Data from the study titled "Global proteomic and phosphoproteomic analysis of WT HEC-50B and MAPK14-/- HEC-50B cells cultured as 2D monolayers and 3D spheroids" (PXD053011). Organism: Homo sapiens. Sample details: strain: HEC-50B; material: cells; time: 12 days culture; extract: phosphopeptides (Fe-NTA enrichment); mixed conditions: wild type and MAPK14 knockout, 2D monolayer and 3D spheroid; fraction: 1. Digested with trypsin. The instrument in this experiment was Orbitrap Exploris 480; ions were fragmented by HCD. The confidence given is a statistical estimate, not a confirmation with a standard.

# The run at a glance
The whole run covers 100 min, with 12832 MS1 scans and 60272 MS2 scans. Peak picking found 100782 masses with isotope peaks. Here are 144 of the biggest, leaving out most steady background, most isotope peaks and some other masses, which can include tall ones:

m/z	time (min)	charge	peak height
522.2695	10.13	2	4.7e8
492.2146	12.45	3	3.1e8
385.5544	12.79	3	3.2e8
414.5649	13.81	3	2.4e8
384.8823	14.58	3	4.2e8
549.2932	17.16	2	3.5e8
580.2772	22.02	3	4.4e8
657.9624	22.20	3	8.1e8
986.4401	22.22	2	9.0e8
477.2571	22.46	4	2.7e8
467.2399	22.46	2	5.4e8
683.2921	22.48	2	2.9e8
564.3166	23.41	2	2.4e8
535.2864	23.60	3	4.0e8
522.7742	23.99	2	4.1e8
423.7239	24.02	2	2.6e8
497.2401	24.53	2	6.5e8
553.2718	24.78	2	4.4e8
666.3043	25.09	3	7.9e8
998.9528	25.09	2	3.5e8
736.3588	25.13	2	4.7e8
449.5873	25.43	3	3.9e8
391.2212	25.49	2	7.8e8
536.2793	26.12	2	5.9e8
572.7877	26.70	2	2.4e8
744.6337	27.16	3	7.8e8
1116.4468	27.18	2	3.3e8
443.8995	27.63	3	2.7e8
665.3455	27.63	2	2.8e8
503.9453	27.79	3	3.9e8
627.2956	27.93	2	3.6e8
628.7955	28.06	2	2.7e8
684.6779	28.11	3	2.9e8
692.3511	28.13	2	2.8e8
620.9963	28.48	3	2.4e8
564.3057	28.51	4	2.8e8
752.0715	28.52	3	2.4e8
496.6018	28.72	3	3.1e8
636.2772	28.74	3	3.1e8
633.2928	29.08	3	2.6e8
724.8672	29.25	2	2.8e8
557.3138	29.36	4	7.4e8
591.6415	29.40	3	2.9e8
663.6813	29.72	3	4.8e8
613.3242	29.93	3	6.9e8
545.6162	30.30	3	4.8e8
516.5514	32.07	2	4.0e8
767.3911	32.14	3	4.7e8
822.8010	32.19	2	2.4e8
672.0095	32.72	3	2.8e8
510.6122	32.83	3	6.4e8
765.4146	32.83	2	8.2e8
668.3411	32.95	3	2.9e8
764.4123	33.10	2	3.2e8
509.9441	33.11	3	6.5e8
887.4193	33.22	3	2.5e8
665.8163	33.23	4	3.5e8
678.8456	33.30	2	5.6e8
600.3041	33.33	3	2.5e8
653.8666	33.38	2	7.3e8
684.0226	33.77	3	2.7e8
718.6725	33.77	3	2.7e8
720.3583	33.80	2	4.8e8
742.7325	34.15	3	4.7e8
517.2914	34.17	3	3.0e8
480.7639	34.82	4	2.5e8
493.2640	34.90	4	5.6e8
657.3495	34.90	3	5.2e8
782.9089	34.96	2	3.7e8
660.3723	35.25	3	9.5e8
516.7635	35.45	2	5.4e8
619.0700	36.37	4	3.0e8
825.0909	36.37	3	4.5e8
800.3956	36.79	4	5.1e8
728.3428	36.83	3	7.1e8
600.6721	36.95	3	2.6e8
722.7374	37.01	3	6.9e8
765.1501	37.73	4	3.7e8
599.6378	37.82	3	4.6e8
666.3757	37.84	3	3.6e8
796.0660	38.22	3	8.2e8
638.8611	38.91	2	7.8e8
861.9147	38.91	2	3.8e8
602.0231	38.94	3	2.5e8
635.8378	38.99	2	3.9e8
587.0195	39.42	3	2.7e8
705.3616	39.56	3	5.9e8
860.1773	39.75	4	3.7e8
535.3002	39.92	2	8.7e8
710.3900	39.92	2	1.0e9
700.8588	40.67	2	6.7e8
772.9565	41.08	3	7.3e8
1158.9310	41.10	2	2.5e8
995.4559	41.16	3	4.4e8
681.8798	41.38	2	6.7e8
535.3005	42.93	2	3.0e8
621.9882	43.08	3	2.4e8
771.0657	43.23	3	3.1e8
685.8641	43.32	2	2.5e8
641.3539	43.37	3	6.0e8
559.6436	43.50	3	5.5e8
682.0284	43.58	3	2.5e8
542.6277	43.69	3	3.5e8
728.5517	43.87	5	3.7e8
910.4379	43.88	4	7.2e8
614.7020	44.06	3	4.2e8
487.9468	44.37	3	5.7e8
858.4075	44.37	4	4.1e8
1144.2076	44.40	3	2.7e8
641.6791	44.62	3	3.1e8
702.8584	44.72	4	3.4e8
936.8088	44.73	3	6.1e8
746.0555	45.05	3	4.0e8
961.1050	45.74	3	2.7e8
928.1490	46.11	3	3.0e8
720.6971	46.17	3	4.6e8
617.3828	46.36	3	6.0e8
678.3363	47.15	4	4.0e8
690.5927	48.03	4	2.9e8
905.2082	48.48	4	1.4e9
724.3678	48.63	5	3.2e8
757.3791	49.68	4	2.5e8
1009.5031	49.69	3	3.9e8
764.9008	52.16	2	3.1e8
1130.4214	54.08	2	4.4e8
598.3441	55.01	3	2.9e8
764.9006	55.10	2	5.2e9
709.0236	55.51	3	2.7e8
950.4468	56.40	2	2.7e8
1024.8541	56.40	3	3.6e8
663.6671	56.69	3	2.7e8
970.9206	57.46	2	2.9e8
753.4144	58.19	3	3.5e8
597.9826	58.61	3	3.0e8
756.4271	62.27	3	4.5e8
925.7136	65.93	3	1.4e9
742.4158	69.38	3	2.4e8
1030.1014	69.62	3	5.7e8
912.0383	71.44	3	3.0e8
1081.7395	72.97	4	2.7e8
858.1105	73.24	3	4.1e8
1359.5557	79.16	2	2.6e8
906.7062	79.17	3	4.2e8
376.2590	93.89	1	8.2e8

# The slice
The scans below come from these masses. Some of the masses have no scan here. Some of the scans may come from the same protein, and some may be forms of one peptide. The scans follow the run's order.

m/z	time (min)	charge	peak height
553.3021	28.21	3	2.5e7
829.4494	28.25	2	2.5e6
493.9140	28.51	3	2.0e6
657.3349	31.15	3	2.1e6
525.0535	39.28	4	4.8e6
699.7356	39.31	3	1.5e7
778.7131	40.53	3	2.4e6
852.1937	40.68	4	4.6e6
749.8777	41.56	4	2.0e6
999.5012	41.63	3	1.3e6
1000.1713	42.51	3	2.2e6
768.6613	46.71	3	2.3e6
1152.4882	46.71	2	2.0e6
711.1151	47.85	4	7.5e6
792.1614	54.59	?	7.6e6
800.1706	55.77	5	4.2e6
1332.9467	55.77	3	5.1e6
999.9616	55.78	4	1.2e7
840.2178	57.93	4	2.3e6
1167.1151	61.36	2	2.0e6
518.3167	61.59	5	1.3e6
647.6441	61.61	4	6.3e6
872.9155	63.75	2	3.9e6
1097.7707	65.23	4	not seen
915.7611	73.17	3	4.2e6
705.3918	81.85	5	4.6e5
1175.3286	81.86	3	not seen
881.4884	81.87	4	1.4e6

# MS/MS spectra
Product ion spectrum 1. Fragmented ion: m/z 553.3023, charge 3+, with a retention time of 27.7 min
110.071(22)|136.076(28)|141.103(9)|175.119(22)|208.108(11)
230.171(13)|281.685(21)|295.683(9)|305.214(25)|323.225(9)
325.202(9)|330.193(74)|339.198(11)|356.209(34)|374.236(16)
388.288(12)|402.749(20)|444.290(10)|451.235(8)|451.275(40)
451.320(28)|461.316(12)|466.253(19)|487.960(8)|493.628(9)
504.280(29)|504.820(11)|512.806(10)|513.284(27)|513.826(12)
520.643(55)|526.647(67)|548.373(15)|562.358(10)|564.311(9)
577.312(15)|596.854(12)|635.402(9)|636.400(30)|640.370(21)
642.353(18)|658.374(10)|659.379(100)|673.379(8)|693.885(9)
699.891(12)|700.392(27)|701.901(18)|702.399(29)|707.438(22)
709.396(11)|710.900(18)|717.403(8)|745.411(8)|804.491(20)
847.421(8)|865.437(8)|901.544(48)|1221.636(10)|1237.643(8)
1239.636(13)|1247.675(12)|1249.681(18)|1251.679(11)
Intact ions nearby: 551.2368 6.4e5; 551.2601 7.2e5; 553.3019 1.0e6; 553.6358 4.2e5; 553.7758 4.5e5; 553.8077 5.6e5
Peptide candidates:
#1 [+304.2071]-RES[+79.9663]PPAGQK[+304.2071] (prob. 99%)
Source protein: Rap1 GTPase-activating protein 1 (RAP1GAP, P47736)
Fragment annotation: b2(2+) = 295.683, cleaved tag = 305.214, b3-H3PO4(2+) = 330.193, y5(2+) = 402.749, y6(2+) = 451.275, y1 = 451.320, b1 = 461.316, prec-H3PO4(3+) = 520.643, a2 = 562.358, y3 = 636.400, b3-H3PO4 = 659.379, y4 = 707.438, y5 = 804.491, y6 = 901.544

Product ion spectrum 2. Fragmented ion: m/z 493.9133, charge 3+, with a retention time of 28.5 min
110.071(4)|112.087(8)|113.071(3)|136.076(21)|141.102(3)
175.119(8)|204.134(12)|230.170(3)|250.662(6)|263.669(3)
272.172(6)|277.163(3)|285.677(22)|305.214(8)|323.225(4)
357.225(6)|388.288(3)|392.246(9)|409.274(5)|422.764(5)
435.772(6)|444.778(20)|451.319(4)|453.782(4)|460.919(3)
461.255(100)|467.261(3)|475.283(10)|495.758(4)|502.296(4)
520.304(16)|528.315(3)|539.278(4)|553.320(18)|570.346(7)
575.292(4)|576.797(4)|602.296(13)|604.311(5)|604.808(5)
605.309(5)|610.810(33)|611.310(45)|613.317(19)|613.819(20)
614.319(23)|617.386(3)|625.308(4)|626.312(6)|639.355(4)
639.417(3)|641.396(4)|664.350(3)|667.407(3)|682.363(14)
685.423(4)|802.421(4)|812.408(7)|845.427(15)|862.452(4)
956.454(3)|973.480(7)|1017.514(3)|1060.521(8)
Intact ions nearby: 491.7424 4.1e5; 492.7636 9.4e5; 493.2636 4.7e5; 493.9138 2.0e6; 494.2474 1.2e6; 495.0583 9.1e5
Peptide candidates:
#1 [+304.2071]-SQYEGRIS[+79.9663]R (prob. 85%)
Source protein: Nucleoprotein TPR (TPR, P12270)
Fragment annotation: immonium R-NH3 = 112.087, immonium Y = 136.076, y1 = 175.119, y5-H3PO4(2+) = 285.677, cleaved tag = 305.214, y3-H3PO4 = 357.225, b1 = 392.246, prec-H3PO4(3+) = 461.255, y8-H3PO4(2+) = 495.758, b2-H2O = 502.296, b2 = 520.304, y5-H3PO4 = 570.346, y4 = 611.310, b4 = 812.408, y7-H3PO4 = 862.452

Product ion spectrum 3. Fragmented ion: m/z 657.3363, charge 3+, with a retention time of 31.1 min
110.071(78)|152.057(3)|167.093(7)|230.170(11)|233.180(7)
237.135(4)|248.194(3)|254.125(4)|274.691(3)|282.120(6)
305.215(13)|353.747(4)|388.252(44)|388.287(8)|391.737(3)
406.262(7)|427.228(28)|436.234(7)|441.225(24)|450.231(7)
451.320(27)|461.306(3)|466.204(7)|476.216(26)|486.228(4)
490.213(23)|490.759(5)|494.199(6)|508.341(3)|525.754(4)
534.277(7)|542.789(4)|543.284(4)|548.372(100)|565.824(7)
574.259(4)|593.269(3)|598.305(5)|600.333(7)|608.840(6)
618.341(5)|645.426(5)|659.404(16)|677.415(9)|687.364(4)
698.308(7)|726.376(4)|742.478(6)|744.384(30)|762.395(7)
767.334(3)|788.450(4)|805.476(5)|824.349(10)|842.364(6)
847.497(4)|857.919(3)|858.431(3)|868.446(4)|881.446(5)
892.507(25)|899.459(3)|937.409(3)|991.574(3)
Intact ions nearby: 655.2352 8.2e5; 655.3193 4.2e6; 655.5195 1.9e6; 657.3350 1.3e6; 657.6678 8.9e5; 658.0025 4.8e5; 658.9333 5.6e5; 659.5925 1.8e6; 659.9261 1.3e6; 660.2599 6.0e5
Peptide candidates:
#1 [+304.2071]-T[+79.9663]PDSGHVSQEPK[+304.2071] (prob. 99%)
Source protein: Rap1 GTPase-activating protein 1 (RAP1GAP, P47736)
Fragment annotation: immonium H = 110.071, internal HV = 237.135, y2(2+) = 274.691, internal SGH = 282.120, cleaved tag = 305.215, b6-H3PO4(2+) = 441.225, y1 = 451.320, b1 = 486.228, b6(2+) = 490.213, b7-H3PO4(2+) = 490.759, internal PDSGH = 494.199, b8-H3PO4(2+) = 534.277, y2 = 548.372, b8-H2O(2+) = 574.259, internal PDSGHV = 593.269, b9-H3PO4(2+) = 598.305, b3-H3PO4 = 600.333, y3-H2O = 659.404, y3 = 677.415, b4-H3PO4 = 687.364, b3 = 698.308, b5-H3PO4 = 744.384, b4-H2O = 767.334, y4-NH3 = 788.450, y4 = 805.476, b5-H2O = 824.349, b5 = 842.364, b6-H3PO4 = 881.446, y5 = 892.507, y6 = 991.574

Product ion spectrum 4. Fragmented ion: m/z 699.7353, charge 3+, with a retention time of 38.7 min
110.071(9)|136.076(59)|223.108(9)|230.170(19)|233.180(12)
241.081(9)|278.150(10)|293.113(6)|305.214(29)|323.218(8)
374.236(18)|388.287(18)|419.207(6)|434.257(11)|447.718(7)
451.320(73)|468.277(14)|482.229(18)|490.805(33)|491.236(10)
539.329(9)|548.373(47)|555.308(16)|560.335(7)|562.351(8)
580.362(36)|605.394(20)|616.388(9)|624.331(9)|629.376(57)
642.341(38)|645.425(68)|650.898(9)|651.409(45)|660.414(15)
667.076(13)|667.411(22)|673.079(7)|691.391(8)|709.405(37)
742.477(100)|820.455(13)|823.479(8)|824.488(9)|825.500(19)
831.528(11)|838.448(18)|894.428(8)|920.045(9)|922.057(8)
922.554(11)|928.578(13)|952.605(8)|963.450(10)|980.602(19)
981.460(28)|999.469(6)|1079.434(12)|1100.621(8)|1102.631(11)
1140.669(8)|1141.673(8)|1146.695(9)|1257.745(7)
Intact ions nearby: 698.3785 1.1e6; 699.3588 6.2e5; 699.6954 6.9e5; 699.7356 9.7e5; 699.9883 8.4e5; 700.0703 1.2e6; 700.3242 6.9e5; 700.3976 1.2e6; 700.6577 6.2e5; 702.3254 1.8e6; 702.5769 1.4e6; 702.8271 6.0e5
Peptide candidates:
#1 [+304.2071]-EGGK[+304.2071]PPT[+79.9663]PPPK[+304.2071] (prob. 99%)
Source protein: Pleckstrin homology domain-containing family O member 2 (PLEKHO2, Q8TD55)
Fragment annotation: cleaved tag = 305.214, y3(2+) = 323.218, b1 = 434.257, y1 = 451.320, b4(2+) = 490.805, b5(2+) = 539.329, y2 = 548.373, b7-H3PO4(2+) = 629.376, y3 = 645.425, prec-H3PO4(3+) = 667.076, prec-H3PO4(3+) isotope = 667.411, y4 = 742.477, a4 = 952.605, b4 = 980.602, b7-H3PO4 = 1257.745

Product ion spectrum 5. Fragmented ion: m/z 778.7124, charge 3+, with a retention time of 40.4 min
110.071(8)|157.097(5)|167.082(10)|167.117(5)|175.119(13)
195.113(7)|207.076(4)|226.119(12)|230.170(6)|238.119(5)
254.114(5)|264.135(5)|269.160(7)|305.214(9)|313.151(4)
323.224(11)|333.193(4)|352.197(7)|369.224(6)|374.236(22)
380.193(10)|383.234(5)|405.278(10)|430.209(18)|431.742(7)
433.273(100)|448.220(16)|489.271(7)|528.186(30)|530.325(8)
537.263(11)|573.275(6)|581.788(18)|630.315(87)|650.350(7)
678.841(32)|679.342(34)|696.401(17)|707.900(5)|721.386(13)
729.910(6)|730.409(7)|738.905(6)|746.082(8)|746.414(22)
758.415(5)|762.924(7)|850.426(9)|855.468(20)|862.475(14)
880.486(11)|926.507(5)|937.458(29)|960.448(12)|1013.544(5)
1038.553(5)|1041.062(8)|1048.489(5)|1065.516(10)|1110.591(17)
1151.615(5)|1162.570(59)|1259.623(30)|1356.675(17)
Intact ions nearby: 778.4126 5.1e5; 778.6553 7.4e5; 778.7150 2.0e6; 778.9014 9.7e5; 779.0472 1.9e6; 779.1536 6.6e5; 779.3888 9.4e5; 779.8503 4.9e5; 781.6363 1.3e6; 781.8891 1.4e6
Peptide candidates:
#1 [+304.2071]-QPPS[+79.9663]PSPPPQSEALSSTSR (prob. 90%)
#2 [+304.2071]-QPPSPS[+79.9663]PPPQSEALSSTSR (prob. 10%)
Source protein: Vacuolar fusion protein MON1 homolog B (MON1B, Q7L1V2)
Fragment annotation, assuming the first: internal PP-CO = 167.117, y1 = 175.119, internal PP = 195.113, internal PQ = 226.119, cleaved tag = 305.214, internal PQS = 313.151, a1 = 405.278, b1 = 433.273, b2 = 530.325, y5 = 537.263, y11-NH3(2+) = 573.275, y11(2+) = 581.788, y12(2+) = 630.315, y6 = 650.350, y13(2+) = 678.841, y13(2+) isotope = 679.342, b4-H3PO4 = 696.401, y7 = 721.386, y8 = 850.426, b6-H3PO4 = 880.486, y9 = 937.458, b6-H2O = 960.448, y10-NH3 = 1048.489, y10 = 1065.516, y11 = 1162.570, y12 = 1259.623, y13 = 1356.675

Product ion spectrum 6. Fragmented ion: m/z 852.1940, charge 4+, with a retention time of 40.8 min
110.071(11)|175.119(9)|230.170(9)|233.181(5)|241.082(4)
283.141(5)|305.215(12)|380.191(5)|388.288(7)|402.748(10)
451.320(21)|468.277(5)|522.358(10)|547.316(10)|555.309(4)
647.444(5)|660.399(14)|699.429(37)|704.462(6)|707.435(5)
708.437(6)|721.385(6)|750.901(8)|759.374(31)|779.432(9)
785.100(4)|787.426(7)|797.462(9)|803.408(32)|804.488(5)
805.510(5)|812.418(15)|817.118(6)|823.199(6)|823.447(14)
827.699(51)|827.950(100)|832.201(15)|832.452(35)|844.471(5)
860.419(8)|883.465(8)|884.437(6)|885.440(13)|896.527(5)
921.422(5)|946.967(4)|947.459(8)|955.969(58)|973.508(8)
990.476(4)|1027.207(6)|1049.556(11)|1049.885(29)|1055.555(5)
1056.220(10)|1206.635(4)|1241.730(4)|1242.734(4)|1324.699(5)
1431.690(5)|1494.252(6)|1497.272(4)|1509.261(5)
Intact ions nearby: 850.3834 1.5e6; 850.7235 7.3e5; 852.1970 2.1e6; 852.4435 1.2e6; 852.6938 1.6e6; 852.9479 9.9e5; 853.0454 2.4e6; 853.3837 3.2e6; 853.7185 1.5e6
Peptide candidates:
#1 [+304.2071]-NQIHVK[+304.2071]S[+79.9663]PPREGSQGELTPANSQSR (prob. 98%)
Source protein: COP9 signalosome complex subunit 1 (GPS1, Q13098)
Fragment annotation: immonium H = 110.071, y1 = 175.119, internal PAN = 283.141, cleaved tag = 305.215, y7(2+) = 380.191, b2 = 547.316, b3 = 660.399, b7-H3PO4(2+) = 699.429, y7 = 759.374, b4 = 797.462, prec-H3PO4(4+) = 827.699, prec-H3PO4(4+) isotope = 827.950, y8 = 860.419, b5 = 896.527, y18-H2O(2+) = 946.967, y18-NH3(2+) = 947.459, y18(2+) = 955.969, y9 = 973.508, y19-H3PO4(2+) = 990.476, y20-H3PO4(2+) = 1206.635, y22-H3PO4(2+) = 1324.699, y14 = 1431.690, y24(2+) = 1494.252

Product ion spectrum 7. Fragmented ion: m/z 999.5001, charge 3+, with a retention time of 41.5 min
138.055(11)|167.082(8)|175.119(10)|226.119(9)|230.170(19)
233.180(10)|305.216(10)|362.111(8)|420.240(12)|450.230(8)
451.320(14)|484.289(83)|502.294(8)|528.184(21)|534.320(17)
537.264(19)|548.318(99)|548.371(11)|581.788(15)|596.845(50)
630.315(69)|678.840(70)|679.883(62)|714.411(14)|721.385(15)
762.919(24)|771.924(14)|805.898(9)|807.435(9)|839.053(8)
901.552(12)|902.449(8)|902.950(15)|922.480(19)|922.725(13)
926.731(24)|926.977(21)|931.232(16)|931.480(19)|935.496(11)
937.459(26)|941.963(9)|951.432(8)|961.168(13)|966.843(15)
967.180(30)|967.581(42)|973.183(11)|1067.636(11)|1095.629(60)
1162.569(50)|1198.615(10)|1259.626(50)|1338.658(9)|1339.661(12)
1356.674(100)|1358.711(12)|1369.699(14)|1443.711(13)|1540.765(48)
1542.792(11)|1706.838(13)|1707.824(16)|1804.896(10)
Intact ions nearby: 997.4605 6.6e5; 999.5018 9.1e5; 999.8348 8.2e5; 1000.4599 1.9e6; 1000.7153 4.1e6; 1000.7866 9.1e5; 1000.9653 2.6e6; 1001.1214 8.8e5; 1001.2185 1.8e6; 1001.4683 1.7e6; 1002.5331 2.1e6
Against scan 5, the neutral mass is about 662.36 Da heavier. Shared peaks include that scan's y7, y9, y11, y11(2+), y12, y12(2+), y13 and y13(2+). Shifted by that mass: that scan's b1 to 1095.629 (b4 here).
Peptide candidates:
#1 [+304.2071]-DK[+304.2071]DQPPS[+79.9663]PSPPPQSEALSSTSR (prob. 99%)
Source protein: Vacuolar fusion protein MON1 homolog B (MON1B, Q7L1V2)
Fragment annotation: y1 = 175.119, internal QP = 226.119, cleaved tag = 305.216, internal PPS[+79.9663] = 362.111, b1 = 420.240, y4 = 450.230, b3(2+) = 484.289, y5 = 537.264, b4(2+) = 548.318, y11(2+) = 581.788, b5(2+) = 596.845, y12(2+) = 630.315, y13(2+) = 678.840, b7-H3PO4(2+) = 679.883, y7 = 721.385, b9-H3PO4(2+) = 771.924, y18-H3PO4(2+) = 902.449, y18-H3PO4(2+) isotope = 902.950, y9 = 937.459, y18(2+) = 951.432, prec-H3PO4(3+) = 966.843, prec-H3PO4(3+) isotope = 967.180, a4 = 1067.636, b4 = 1095.629, y11 = 1162.569, y12 = 1259.626, y13-H2O = 1338.658, y13-NH3 = 1339.661, y13 = 1356.674, y14 = 1443.711, y15 = 1540.765, y17-H3PO4 = 1706.838

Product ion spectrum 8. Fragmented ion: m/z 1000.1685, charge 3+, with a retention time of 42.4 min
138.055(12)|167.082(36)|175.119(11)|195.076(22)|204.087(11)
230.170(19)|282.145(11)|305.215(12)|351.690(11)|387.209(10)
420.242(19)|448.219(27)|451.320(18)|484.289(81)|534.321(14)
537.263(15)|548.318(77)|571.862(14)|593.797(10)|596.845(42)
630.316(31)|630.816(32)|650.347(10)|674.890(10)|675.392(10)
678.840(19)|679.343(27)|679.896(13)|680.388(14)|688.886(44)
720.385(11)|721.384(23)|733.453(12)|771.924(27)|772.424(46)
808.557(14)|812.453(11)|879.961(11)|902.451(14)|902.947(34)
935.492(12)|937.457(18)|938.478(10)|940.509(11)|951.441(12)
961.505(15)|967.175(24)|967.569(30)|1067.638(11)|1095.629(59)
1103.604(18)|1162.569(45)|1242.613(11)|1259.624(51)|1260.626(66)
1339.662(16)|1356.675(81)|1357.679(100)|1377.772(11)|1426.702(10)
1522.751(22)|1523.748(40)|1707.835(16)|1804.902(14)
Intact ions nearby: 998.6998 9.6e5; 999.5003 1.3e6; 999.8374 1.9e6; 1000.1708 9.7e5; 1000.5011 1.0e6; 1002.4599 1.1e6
Peptide candidates:
#1 [+304.2071]-DK[+304.2071]DQPPSPS[+79.9663]PPPQSEALSSTSR isolated at M+2 (prob. 98%)
Source protein: Vacuolar fusion protein MON1 homolog B (MON1B, Q7L1V2)
Fragment annotation: y1 = 175.119, internal PPS = 282.145, cleaved tag = 305.215, b1 = 420.242, b3(2+) = 484.289, y5 = 537.263, b4(2+) = 548.318, b5(2+) = 596.845, y12(2+) = 630.316, y12(2+) isotope = 630.816, y6 = 650.347, y13(2+) = 678.840, y13(2+) isotope = 679.343, b7(2+) = 688.886, y7 = 721.384, b9-H3PO4(2+) = 771.924, b9-H3PO4(2+) isotope = 772.424, y18-H3PO4(2+) = 902.451, y18-H3PO4(2+) isotope = 902.947, y9 = 937.457, y18(2+) = 951.441, b3 = 967.569, a4 = 1067.638, b4 = 1095.629, y11 = 1162.569, y12 = 1259.624, y12 isotope = 1260.626, y13 = 1356.675, y13 isotope = 1357.679, y15-H3PO4 = 1522.751, y15-H3PO4 isotope = 1523.748

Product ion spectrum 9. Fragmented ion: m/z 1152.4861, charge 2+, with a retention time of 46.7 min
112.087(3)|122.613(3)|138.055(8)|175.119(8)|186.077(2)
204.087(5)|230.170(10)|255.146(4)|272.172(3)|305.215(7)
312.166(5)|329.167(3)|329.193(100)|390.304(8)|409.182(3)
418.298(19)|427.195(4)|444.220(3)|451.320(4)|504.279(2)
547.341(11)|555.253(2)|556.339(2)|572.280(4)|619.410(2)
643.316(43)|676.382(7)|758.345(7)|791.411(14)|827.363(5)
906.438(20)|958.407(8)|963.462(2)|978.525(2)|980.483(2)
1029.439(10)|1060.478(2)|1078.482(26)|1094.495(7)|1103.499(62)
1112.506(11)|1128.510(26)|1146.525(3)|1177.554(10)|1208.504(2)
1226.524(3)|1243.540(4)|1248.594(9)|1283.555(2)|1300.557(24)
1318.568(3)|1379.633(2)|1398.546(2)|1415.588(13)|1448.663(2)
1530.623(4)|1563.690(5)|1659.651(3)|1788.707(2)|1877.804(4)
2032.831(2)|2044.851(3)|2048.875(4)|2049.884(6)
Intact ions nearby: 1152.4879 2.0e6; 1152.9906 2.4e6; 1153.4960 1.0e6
Peptide candidates:
#1 [+304.2071]-LEEDDGDVAMS[+79.9663]DAQDGPR (prob. 99%)
Source protein: Nuclear RNA export factor 1 (NXF1, Q9UBU9)
Fragment annotation: immonium R-NH3 = 112.087, y1 = 175.119, y2-NH3 = 255.146, y2 = 272.172, cleaved tag = 305.215, y3-NH3 = 312.166, y3 = 329.193, a1 = 390.304, b1 = 418.298, y4-NH3 = 427.195, y4 = 444.220, b2 = 547.341, y5-NH3 = 555.253, y5 = 572.280, y6 = 643.316, b3 = 676.382, y7 = 758.345, b4 = 791.411, y8-H3PO4 = 827.363, b5 = 906.438, y9-H3PO4 = 958.407, b6 = 963.462, y10-H3PO4 = 1029.439, b7-H2O = 1060.478, b7 = 1078.482, prec-H3PO4(2+) = 1103.499, y11-H3PO4 = 1128.510, b8 = 1177.554, y12-H3PO4 = 1243.540, b9 = 1248.594, y13-H3PO4 = 1300.557, b10 = 1379.633, y13 = 1398.546, y14-H3PO4 = 1415.588, b11-H3PO4 = 1448.663, y15-H3PO4 = 1530.623, b12-H3PO4 = 1563.690, y16-H3PO4 = 1659.651, y17-H3PO4 = 1788.707, b15-H3PO4 = 1877.804

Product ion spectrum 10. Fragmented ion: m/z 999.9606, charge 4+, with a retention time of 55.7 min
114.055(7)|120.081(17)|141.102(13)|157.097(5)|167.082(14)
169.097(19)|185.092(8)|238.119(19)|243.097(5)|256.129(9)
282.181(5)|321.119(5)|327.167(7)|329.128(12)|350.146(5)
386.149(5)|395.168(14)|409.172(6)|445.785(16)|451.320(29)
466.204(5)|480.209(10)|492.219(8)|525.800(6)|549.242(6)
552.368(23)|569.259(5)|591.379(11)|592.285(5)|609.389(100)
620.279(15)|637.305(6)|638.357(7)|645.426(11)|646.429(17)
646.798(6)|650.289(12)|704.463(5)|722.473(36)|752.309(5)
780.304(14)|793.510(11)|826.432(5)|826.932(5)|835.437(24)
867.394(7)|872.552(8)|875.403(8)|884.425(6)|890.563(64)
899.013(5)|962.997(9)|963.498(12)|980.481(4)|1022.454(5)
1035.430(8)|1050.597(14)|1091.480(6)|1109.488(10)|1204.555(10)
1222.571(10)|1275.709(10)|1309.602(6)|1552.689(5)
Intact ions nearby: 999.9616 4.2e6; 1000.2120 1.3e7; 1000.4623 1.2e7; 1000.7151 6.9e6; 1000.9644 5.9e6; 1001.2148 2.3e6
Peptide candidates:
#1 [+42.0106]-AEPSAATQSHSISSSSFGAEPSAPGGGGS[+79.9663]PGAC[+57.0215]PALGTK[+304.2071] (prob. 90%)
Source protein: Reticulon-3 (RTN3, O95197)
Fragment annotation: b1 = 114.055, immonium F = 120.081, internal AP-CO = 141.102, internal PS-CO = 157.097, internal PS-H2O = 167.082, internal AP = 169.097, internal PS = 185.092, internal PSA-H2O = 238.119, b2 = 243.097, internal PSA = 256.129, internal PAL = 282.181, internal PSAA = 327.167, internal AC[+57.0215]P = 329.128, internal PGAC[+57.0215] = 386.149, b4-H2O = 409.172, y6(2+) = 445.785, y1 = 451.320, b5-H2O = 480.209, y7(2+) = 525.800, y2 = 552.368, b6 = 569.259, y3-H2O = 591.379, y3 = 609.389, y10(2+) = 638.357, b13-NH3(2+) = 646.798, y4-H2O = 704.463, y4 = 722.473, y5 = 793.510, y16-H3PO4(2+) = 835.437, y6-H2O = 872.552, y16(2+) = 884.425, y6 = 890.563, y19-H3PO4(2+) = 962.997, y19-H3PO4(2+) isotope = 963.498, b10 = 1022.454, y7 = 1050.597, b11-H2O = 1091.480, b11 = 1109.488, b12-H2O = 1204.555, b12 = 1222.571, y10 = 1275.709, b13 = 1309.602, b16-H2O = 1552.689

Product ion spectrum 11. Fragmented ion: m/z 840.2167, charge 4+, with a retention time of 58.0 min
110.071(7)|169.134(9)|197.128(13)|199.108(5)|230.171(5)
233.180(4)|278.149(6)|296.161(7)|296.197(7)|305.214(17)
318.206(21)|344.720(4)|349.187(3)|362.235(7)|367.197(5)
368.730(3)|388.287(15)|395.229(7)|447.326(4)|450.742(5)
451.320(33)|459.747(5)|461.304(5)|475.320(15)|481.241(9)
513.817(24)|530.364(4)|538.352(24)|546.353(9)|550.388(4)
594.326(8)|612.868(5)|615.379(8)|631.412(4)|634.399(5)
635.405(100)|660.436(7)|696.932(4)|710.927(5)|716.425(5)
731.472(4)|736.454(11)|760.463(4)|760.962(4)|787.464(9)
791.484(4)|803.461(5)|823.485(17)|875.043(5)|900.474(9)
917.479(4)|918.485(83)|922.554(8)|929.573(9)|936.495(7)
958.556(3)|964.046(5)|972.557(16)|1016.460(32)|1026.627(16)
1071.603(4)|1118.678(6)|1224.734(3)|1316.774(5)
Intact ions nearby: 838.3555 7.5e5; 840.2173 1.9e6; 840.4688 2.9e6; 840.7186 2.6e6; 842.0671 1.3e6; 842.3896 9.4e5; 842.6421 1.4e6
Peptide candidates:
#1 [+304.2071]-GIAS[+79.9663]TSDPPTANIK[+304.2071]PTPVVSTPSK[+304.2071] (prob. 70%)
#2 [+304.2071]-GIASTS[+79.9663]DPPTANIK[+304.2071]PTPVVSTPSK[+304.2071] (prob. 15%)
#3 [+304.2071]-GIAST[+79.9663]SDPPTANIK[+304.2071]PTPVVSTPSK[+304.2071] (prob. 10%)
Source protein: Nucleoprotein TPR (TPR, P12270)
Fragment annotation, assuming the first: internal PV-CO = 169.134, internal PV = 197.128, internal PT = 199.108, internal PPT-H2O = 278.149, internal PPT = 296.161, internal PVV = 296.197, cleaved tag = 305.214, y3(2+) = 318.206, b1 = 362.235, internal PPTA = 367.197, y4(2+) = 368.730, internal PTPV = 395.229, a2 = 447.326, y1 = 451.320, b2 = 475.320, internal PPTAN = 481.241, internal K[+304.2071]P = 530.364, y2 = 538.352, b3 = 546.353, internal PPTANI = 594.326, b4-H3PO4 = 615.379, internal K[+304.2071]PT = 631.412, y3 = 635.405, internal NIK[+304.2071] = 660.436, b5-H3PO4 = 716.425, internal ANIK[+304.2071] = 731.472, y4 = 736.454, b6-H3PO4 = 803.461, y5 = 823.485, y11(2+) = 875.043, b7-H3PO4 = 918.485, y6 = 922.554, internal PTANIK[+304.2071] = 929.573, b14-H3PO4(2+) = 972.557, b7 = 1016.460, b16-H3PO4(2+) = 1071.603, y8 = 1118.678, y10 = 1316.774

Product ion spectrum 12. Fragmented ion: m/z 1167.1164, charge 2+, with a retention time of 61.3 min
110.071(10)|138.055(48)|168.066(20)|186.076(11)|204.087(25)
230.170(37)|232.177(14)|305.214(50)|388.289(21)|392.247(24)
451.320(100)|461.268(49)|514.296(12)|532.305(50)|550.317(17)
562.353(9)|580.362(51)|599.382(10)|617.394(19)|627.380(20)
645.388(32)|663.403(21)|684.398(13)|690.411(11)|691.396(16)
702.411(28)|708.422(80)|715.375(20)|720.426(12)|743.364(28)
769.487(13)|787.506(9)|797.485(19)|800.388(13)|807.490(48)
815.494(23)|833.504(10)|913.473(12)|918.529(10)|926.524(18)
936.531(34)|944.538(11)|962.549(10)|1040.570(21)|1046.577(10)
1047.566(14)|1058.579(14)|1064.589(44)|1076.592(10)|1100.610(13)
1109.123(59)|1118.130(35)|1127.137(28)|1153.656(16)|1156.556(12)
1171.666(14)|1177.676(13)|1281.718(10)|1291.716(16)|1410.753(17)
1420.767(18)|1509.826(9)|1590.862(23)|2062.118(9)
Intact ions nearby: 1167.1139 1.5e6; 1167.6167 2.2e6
Peptide candidates:
#1 [+304.2071]-SS[+79.9663]AIGIENIQEVQEK[+304.2071] (prob. 99%)
Source protein: Rap1 GTPase-activating protein 1 (RAP1GAP, P47736)
Fragment annotation: cleaved tag = 305.214, b1 = 392.247, y1 = 451.320, b2-H3PO4 = 461.268, b3-H3PO4 = 532.305, y2-H2O = 562.353, y2 = 580.362, b4-H3PO4 = 645.388, y3-H2O = 690.411, y3-NH3 = 691.396, b5-H3PO4 = 702.411, y3 = 708.422, a4 = 715.375, b4 = 743.364, b5 = 800.388, y4 = 807.490, b6-H3PO4 = 815.494, b6 = 913.473, y5-H2O = 918.529, y5 = 936.531, b7-H3PO4 = 944.538, y6-H2O = 1046.577, y6-NH3 = 1047.566, b8-H3PO4 = 1058.579, y6 = 1064.589, prec-H3PO4(2+) = 1118.130, b8 = 1156.556, b9-H3PO4 = 1171.666, y7 = 1177.676, y8 = 1291.716, y9 = 1420.767, y11 = 1590.862

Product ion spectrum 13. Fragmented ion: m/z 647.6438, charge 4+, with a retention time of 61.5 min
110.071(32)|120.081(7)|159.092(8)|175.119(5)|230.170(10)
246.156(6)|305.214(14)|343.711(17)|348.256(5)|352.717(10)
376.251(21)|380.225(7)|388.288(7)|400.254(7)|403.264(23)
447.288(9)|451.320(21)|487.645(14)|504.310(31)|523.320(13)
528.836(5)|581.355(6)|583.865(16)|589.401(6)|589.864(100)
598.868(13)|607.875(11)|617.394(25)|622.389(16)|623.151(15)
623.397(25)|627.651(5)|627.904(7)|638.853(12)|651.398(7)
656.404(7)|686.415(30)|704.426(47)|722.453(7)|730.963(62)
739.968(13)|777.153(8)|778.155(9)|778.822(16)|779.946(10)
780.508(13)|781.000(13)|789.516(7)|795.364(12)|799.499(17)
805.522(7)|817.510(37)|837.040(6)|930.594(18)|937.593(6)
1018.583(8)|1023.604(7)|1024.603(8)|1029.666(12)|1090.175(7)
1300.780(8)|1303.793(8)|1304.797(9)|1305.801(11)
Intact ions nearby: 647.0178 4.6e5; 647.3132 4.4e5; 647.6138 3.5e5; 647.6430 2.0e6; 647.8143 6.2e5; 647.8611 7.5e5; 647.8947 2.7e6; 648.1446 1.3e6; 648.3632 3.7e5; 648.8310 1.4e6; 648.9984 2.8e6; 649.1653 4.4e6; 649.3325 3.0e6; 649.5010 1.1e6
Peptide candidates:
#1 [+304.2071]-AAGISLIVPGK[+304.2071]S[+79.9663]PTRK[+304.2071] (prob. 99%)
Source protein: Rap1 GTPase-activating protein 1 (RAP1GAP, P47736)
Fragment annotation: cleaved tag = 305.214, a1 = 348.256, b1 = 376.251, y4(2+) = 403.264, b2 = 447.288, y1 = 451.320, b3 = 504.310, a4 = 589.401, b4 = 617.394, prec-H3PO4(4+) = 623.151, prec-H3PO4(4+) isotope = 623.397, b5-H2O = 686.415, b5 = 704.426, y8-H3PO4(2+) = 730.963, y8(2+) = 779.946, a6 = 789.516, b6-H2O = 799.499, y4 = 805.522, b6 = 817.510, y10-H3PO4(2+) = 837.040, b7 = 930.594, b8 = 1029.666

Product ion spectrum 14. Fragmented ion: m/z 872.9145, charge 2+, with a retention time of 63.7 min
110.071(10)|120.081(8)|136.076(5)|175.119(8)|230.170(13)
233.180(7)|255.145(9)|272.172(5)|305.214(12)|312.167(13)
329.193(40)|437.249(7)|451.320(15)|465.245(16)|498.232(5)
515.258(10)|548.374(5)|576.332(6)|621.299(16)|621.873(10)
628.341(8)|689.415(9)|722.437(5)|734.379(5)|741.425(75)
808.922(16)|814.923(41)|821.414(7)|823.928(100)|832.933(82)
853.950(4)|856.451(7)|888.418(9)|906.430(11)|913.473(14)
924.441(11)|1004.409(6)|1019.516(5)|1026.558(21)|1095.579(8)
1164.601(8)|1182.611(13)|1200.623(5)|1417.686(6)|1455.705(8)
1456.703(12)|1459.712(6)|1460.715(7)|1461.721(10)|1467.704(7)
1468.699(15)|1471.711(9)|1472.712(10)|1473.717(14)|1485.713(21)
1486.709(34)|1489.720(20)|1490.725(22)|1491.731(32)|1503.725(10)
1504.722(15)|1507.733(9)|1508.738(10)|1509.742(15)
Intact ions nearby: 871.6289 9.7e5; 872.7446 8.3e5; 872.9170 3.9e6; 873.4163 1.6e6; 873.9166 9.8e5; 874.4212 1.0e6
Peptide candidates:
#1 [+304.2071]-C[+57.0215]SS[+79.9663]LGDLLGEGPR (prob. 90%)
#2 [+304.2071]-C[+57.0215]S[+79.9663]SLGDLLGEGPR (prob. 5%)
Source protein: Pleckstrin homology domain-containing family O member 2 (PLEKHO2, Q8TD55)
Fragment annotation, assuming the first: y1 = 175.119, y2-NH3 = 255.145, y2 = 272.172, cleaved tag = 305.214, y3-NH3 = 312.167, y3 = 329.193, a1 = 437.249, b1 = 465.245, y5-NH3 = 498.232, y5 = 515.258, b3-H3PO4 = 621.299, y6 = 628.341, b4-H3PO4 = 734.379, y7 = 741.425, prec-H3PO4(2+) = 823.928, y8 = 856.451, b6-H3PO4 = 906.430, y9 = 913.473, b6 = 1004.409, b7-H3PO4 = 1019.516, y10 = 1026.558, y11-H3PO4 = 1095.579, y12-H3PO4 = 1182.611

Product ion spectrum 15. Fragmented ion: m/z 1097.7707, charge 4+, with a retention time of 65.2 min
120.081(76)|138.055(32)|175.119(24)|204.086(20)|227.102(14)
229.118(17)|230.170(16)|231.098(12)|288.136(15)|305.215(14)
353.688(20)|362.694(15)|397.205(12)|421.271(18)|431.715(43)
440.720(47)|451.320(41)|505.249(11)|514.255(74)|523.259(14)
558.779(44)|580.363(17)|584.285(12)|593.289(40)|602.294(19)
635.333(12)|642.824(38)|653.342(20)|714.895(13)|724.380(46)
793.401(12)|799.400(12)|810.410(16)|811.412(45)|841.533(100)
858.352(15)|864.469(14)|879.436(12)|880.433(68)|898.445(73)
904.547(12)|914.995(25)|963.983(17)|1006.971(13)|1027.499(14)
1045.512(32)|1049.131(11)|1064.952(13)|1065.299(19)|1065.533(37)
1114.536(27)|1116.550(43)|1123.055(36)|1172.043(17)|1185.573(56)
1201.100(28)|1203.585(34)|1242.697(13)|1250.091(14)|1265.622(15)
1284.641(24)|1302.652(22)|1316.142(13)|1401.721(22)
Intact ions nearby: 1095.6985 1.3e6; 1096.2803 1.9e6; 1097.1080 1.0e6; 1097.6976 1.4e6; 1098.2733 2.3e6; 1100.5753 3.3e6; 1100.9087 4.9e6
Peptide candidates:
#1 [+304.2071]-SSSSASSFASVVEETEGVDGEDTGLESVSSSGT[+79.9663]PHK[+304.2071]R (prob. 35%)
#2 [+304.2071]-SSSSASSFASVVEETEGVDGEDTGLESVS[+79.9663]SSGTPHK[+304.2071]R (prob. 20%)
#3 [+304.2071]-SSSSASSFASVVEETEGVDGEDTGLESVSS[+79.9663]SGTPHK[+304.2071]R (prob. 20%)
#4 [+304.2071]-SSSSASSFASVVEETEGVDGEDTGLESVSSS[+79.9663]GTPHK[+304.2071]R (prob. 20%)
Source protein: Rap1 GTPase-activating protein 1 (RAP1GAP, P47736)
Fragment annotation, assuming the first: immonium F = 120.081, y1 = 175.119, internal VE = 229.118, internal ET = 231.098, cleaved tag = 305.215, y4(2+) = 421.271, b4-H2O = 635.333, b4 = 653.342, y11-H3PO4(2+) = 714.895, b5 = 724.380, b6-H2O = 793.401, b6 = 811.412, y4 = 841.533, y14-H3PO4(2+) = 864.469, b7-H2O = 880.433, b7 = 898.445, y15-H3PO4(2+) = 914.995, y15(2+) = 963.983, b8-H2O = 1027.499, b8 = 1045.512, y18-H3PO4(2+) = 1065.533, y18(2+) = 1114.536, b9 = 1116.550, y19-H3PO4(2+) = 1123.055, y19(2+) = 1172.043, b10-H2O = 1185.573, y21-H3PO4(2+) = 1201.100, b10 = 1203.585, y9-H3PO4 = 1242.697, y21(2+) = 1250.091, y22-H3PO4(2+) = 1265.622, b11-H2O = 1284.641, b11 = 1302.652, y23-H3PO4(2+) = 1316.142, b12 = 1401.721

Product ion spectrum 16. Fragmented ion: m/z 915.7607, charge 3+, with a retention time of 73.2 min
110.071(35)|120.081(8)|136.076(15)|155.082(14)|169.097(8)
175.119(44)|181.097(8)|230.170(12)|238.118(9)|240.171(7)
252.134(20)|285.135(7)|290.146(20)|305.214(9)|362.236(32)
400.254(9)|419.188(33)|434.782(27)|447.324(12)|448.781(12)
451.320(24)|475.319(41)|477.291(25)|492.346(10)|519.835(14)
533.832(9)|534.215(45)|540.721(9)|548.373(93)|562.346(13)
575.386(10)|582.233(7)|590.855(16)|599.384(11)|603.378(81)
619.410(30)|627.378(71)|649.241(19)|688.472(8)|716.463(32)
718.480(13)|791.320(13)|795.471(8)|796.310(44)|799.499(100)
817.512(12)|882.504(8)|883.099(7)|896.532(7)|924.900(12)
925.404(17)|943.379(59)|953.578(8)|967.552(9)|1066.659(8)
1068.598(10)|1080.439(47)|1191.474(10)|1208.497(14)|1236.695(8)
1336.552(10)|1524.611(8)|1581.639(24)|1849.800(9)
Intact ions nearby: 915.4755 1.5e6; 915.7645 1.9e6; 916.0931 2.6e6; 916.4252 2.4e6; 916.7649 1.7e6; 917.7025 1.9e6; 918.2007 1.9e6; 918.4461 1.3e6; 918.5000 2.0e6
Peptide candidates:
#1 [+304.2071]-GLQLT[+79.9663]PGIGGMQQHFFDDEDR (prob. 99%)
Source protein: Nucleoprotein TPR (TPR, P12270)
Fragment annotation: immonium H = 110.071, immonium F = 120.081, internal PG = 155.082, y1 = 175.119, internal HF = 285.135, y2 = 290.146, cleaved tag = 305.214, b1 = 362.236, y3 = 419.188, a2 = 447.324, b2 = 475.319, y4 = 534.215, y8(2+) = 540.721, a3 = 575.386, b3 = 603.378, y5 = 649.241, a4 = 688.472, b4 = 716.463, y13(2+) = 791.320, y6 = 796.310, b5-H3PO4 = 799.499, prec-H3PO4(3+) = 883.099, y16(2+) = 924.900, y16(2+) isotope = 925.404, y7 = 943.379, b7-H3PO4 = 953.578, b8-H3PO4 = 1066.659, y8 = 1080.439, y9-NH3 = 1191.474, y9 = 1208.497, y10 = 1336.552, y12 = 1524.611, y13 = 1581.639

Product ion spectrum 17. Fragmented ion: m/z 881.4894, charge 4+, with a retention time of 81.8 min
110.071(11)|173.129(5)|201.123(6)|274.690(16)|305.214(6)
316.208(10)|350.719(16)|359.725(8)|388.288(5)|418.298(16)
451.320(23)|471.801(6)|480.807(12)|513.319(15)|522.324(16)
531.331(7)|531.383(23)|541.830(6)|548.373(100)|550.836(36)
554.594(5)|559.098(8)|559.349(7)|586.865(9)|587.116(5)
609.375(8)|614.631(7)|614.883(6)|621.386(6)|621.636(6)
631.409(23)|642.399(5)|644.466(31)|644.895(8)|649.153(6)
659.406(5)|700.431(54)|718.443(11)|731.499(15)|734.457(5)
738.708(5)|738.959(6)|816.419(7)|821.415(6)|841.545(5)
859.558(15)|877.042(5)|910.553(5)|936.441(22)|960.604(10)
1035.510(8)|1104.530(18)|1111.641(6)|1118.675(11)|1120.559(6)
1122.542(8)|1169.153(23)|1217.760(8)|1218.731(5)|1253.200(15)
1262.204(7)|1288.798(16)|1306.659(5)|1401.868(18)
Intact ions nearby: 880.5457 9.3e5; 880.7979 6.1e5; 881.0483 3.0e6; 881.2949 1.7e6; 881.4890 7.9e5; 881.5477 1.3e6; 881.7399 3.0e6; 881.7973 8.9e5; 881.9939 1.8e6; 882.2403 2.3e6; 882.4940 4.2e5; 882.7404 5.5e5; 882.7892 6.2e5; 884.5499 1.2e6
Peptide candidates:
#1 [+304.2071]-ILLSQTTGVAIPLHASSLDDVSLAST[+79.9663]PK[+304.2071] (prob. 98%)
Source protein: Nucleoprotein TPR (TPR, P12270)
Fragment annotation: immonium H = 110.071, internal LS-CO = 173.129, internal LS = 201.123, y2(2+) = 274.690, cleaved tag = 305.214, y3-H3PO4(2+) = 316.208, y4-H3PO4(2+) = 359.725, b1 = 418.298, y1 = 451.320, b2 = 531.383, y2 = 548.373, y3-H3PO4 = 631.409, b3 = 644.466, y4-H3PO4 = 718.443, b4 = 731.499, y4 = 816.419, b5-H2O = 841.545, b5 = 859.558, b15(2+) = 910.553, b6 = 960.604, b19(2+) = 1111.641, b8 = 1118.675, b20(2+) = 1169.153, b22-H2O(2+) = 1253.200, b22(2+) = 1262.204, b11 = 1401.868

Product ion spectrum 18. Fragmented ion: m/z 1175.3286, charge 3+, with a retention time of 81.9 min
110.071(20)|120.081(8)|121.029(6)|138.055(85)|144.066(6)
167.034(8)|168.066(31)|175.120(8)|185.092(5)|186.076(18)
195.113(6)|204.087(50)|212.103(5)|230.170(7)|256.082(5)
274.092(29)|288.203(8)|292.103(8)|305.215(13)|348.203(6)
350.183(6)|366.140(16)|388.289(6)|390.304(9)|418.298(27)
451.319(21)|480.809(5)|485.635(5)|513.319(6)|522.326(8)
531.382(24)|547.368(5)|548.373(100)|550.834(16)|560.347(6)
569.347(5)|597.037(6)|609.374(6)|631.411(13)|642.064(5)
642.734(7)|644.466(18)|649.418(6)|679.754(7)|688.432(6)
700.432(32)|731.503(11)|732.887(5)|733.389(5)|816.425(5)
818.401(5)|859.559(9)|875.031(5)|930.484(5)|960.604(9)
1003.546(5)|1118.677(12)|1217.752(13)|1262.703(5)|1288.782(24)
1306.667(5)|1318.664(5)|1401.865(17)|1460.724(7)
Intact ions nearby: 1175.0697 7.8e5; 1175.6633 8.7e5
Peptide candidates:
#1 [+304.2071]-ILLSQTTGVAIPLHASSLDDVSLAS[+79.9663]TPK[+304.2071] isolated at M+1 (prob. 40%)
#2 [+304.2071]-ILLSQTTGVAIPLHASSLDDVSLAST[+79.9663]PK[+304.2071] isolated at M+1 (prob. 30%)
#3 [+304.2071]-ILLSQTTGVAIPLHASSLDDVS[+79.9663]LASTPK[+304.2071] isolated at M+1 (prob. 5%)
#4 [+304.2071]-ILLSQTTGVAIPLHAS[+79.9663]SLDDVSLASTPK[+304.2071] isolated at M+1 (prob. 5%)
Source protein: Nucleoprotein TPR (TPR, P12270)
Fragment annotation, assuming the first: immonium H = 110.071, cleaved tag = 305.215, internal PLH = 348.203, a1 = 390.304, b1 = 418.298, y1 = 451.319, b2 = 531.382, y2 = 548.373, y3-H2O = 631.411, b3 = 644.466, y3 = 649.418, b4 = 731.503, y4 = 816.425, b5 = 859.559, b14(2+) = 875.031, b6 = 960.604, b8 = 1118.677, b9 = 1217.752, b10 = 1288.782, b11 = 1401.865

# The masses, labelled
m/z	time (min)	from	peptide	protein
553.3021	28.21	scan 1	[+304.2071]-RES[+79.9663]PPAGQK[+304.2071]	RAP1GAP
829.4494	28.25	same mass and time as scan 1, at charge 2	[+304.2071]-RES[+79.9663]PPAGQK[+304.2071]	RAP1GAP
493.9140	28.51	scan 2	[+304.2071]-SQYEGRIS[+79.9663]R	TPR
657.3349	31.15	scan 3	[+304.2071]-T[+79.9663]PDSGHVSQEPK[+304.2071]	RAP1GAP
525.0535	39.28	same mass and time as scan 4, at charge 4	[+304.2071]-EGGK[+304.2071]PPT[+79.9663]PPPK[+304.2071]	PLEKHO2
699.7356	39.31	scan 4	[+304.2071]-EGGK[+304.2071]PPT[+79.9663]PPPK[+304.2071]	PLEKHO2
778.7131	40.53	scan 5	[+304.2071]-QPPS[+79.9663]PSPPPQSEALSSTSR (site uncertain)	MON1B
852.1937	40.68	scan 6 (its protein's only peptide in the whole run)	[+304.2071]-NQIHVK[+304.2071]S[+79.9663]PPREGSQGELTPANSQSR	GPS1 (rests on one peptide)
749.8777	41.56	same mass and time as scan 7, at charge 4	[+304.2071]-DK[+304.2071]DQPPS[+79.9663]PSPPPQSEALSSTSR	MON1B
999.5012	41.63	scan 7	[+304.2071]-DK[+304.2071]DQPPS[+79.9663]PSPPPQSEALSSTSR	MON1B
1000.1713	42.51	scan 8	[+304.2071]-DK[+304.2071]DQPPSPS[+79.9663]PPPQSEALSSTSR isolated at M+2	MON1B
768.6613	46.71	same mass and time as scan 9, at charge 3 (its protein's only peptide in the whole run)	[+304.2071]-LEEDDGDVAMS[+79.9663]DAQDGPR	NXF1 (rests on one peptide)
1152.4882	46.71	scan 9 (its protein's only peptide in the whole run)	[+304.2071]-LEEDDGDVAMS[+79.9663]DAQDGPR	NXF1 (rests on one peptide)
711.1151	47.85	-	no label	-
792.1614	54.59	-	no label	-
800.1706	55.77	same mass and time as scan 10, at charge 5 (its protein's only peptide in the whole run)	[+42.0106]-AEPSAATQSHSISSSSFGAEPSAPGGGGS[+79.9663]PGAC[+57.0215]PALGTK[+304.2071]	RTN3 (rests on one peptide)
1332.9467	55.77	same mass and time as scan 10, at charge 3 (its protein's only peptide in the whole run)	[+42.0106]-AEPSAATQSHSISSSSFGAEPSAPGGGGS[+79.9663]PGAC[+57.0215]PALGTK[+304.2071]	RTN3 (rests on one peptide)
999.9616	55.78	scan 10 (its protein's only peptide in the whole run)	[+42.0106]-AEPSAATQSHSISSSSFGAEPSAPGGGGS[+79.9663]PGAC[+57.0215]PALGTK[+304.2071]	RTN3 (rests on one peptide)
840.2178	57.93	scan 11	[+304.2071]-GIAS[+79.9663]TSDPPTANIK[+304.2071]PTPVVSTPSK[+304.2071] (site uncertain)	TPR
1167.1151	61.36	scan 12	[+304.2071]-SS[+79.9663]AIGIENIQEVQEK[+304.2071]	RAP1GAP
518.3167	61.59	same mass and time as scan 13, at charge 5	[+304.2071]-AAGISLIVPGK[+304.2071]S[+79.9663]PTRK[+304.2071]	RAP1GAP
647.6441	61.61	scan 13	[+304.2071]-AAGISLIVPGK[+304.2071]S[+79.9663]PTRK[+304.2071]	RAP1GAP
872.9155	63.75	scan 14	[+304.2071]-C[+57.0215]SS[+79.9663]LGDLLGEGPR (site uncertain)	PLEKHO2
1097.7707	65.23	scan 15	[+304.2071]-SSSSASSFASVVEETEGVDGEDTGLESVSSSGT[+79.9663]PHK[+304.2071]R (site uncertain)	RAP1GAP
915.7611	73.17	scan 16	[+304.2071]-GLQLT[+79.9663]PGIGGMQQHFFDDEDR	TPR
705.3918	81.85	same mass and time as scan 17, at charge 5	[+304.2071]-ILLSQTTGVAIPLHASSLDDVSLAST[+79.9663]PK[+304.2071]	TPR
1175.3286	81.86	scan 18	[+304.2071]-ILLSQTTGVAIPLHASSLDDVSLAS[+79.9663]TPK[+304.2071] isolated at M+1 (site uncertain)	TPR
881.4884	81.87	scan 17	[+304.2071]-ILLSQTTGVAIPLHASSLDDVSLAST[+79.9663]PK[+304.2071]	TPR

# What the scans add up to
- Scans 1, 3, 12, 13 and 15: 5 peptides of Rap1 GTPase-activating protein 1 (RAP1GAP, P47736). These scans cover residues 473-488, 498-533 and 568-604 of its 663 residues.
- Scans 2, 11, 16, 17 and 18: 4 peptides of Nucleoprotein TPR (TPR, P12270). These scans cover residues 616-643, 1604-1612, 1657-1680 and 2112-2132 of its 2363 residues.
- Scans 4 and 14: 2 peptides of Pleckstrin homology domain-containing family O member 2 (PLEKHO2, Q8TD55). These scans cover residues 305-315 and 388-400 of its 490 residues.
- Scans 5, 7 and 8: 2 peptides of Vacuolar fusion protein MON1 homolog B (MON1B, Q7L1V2). These scans cover residues 53-74 of its 547 residues.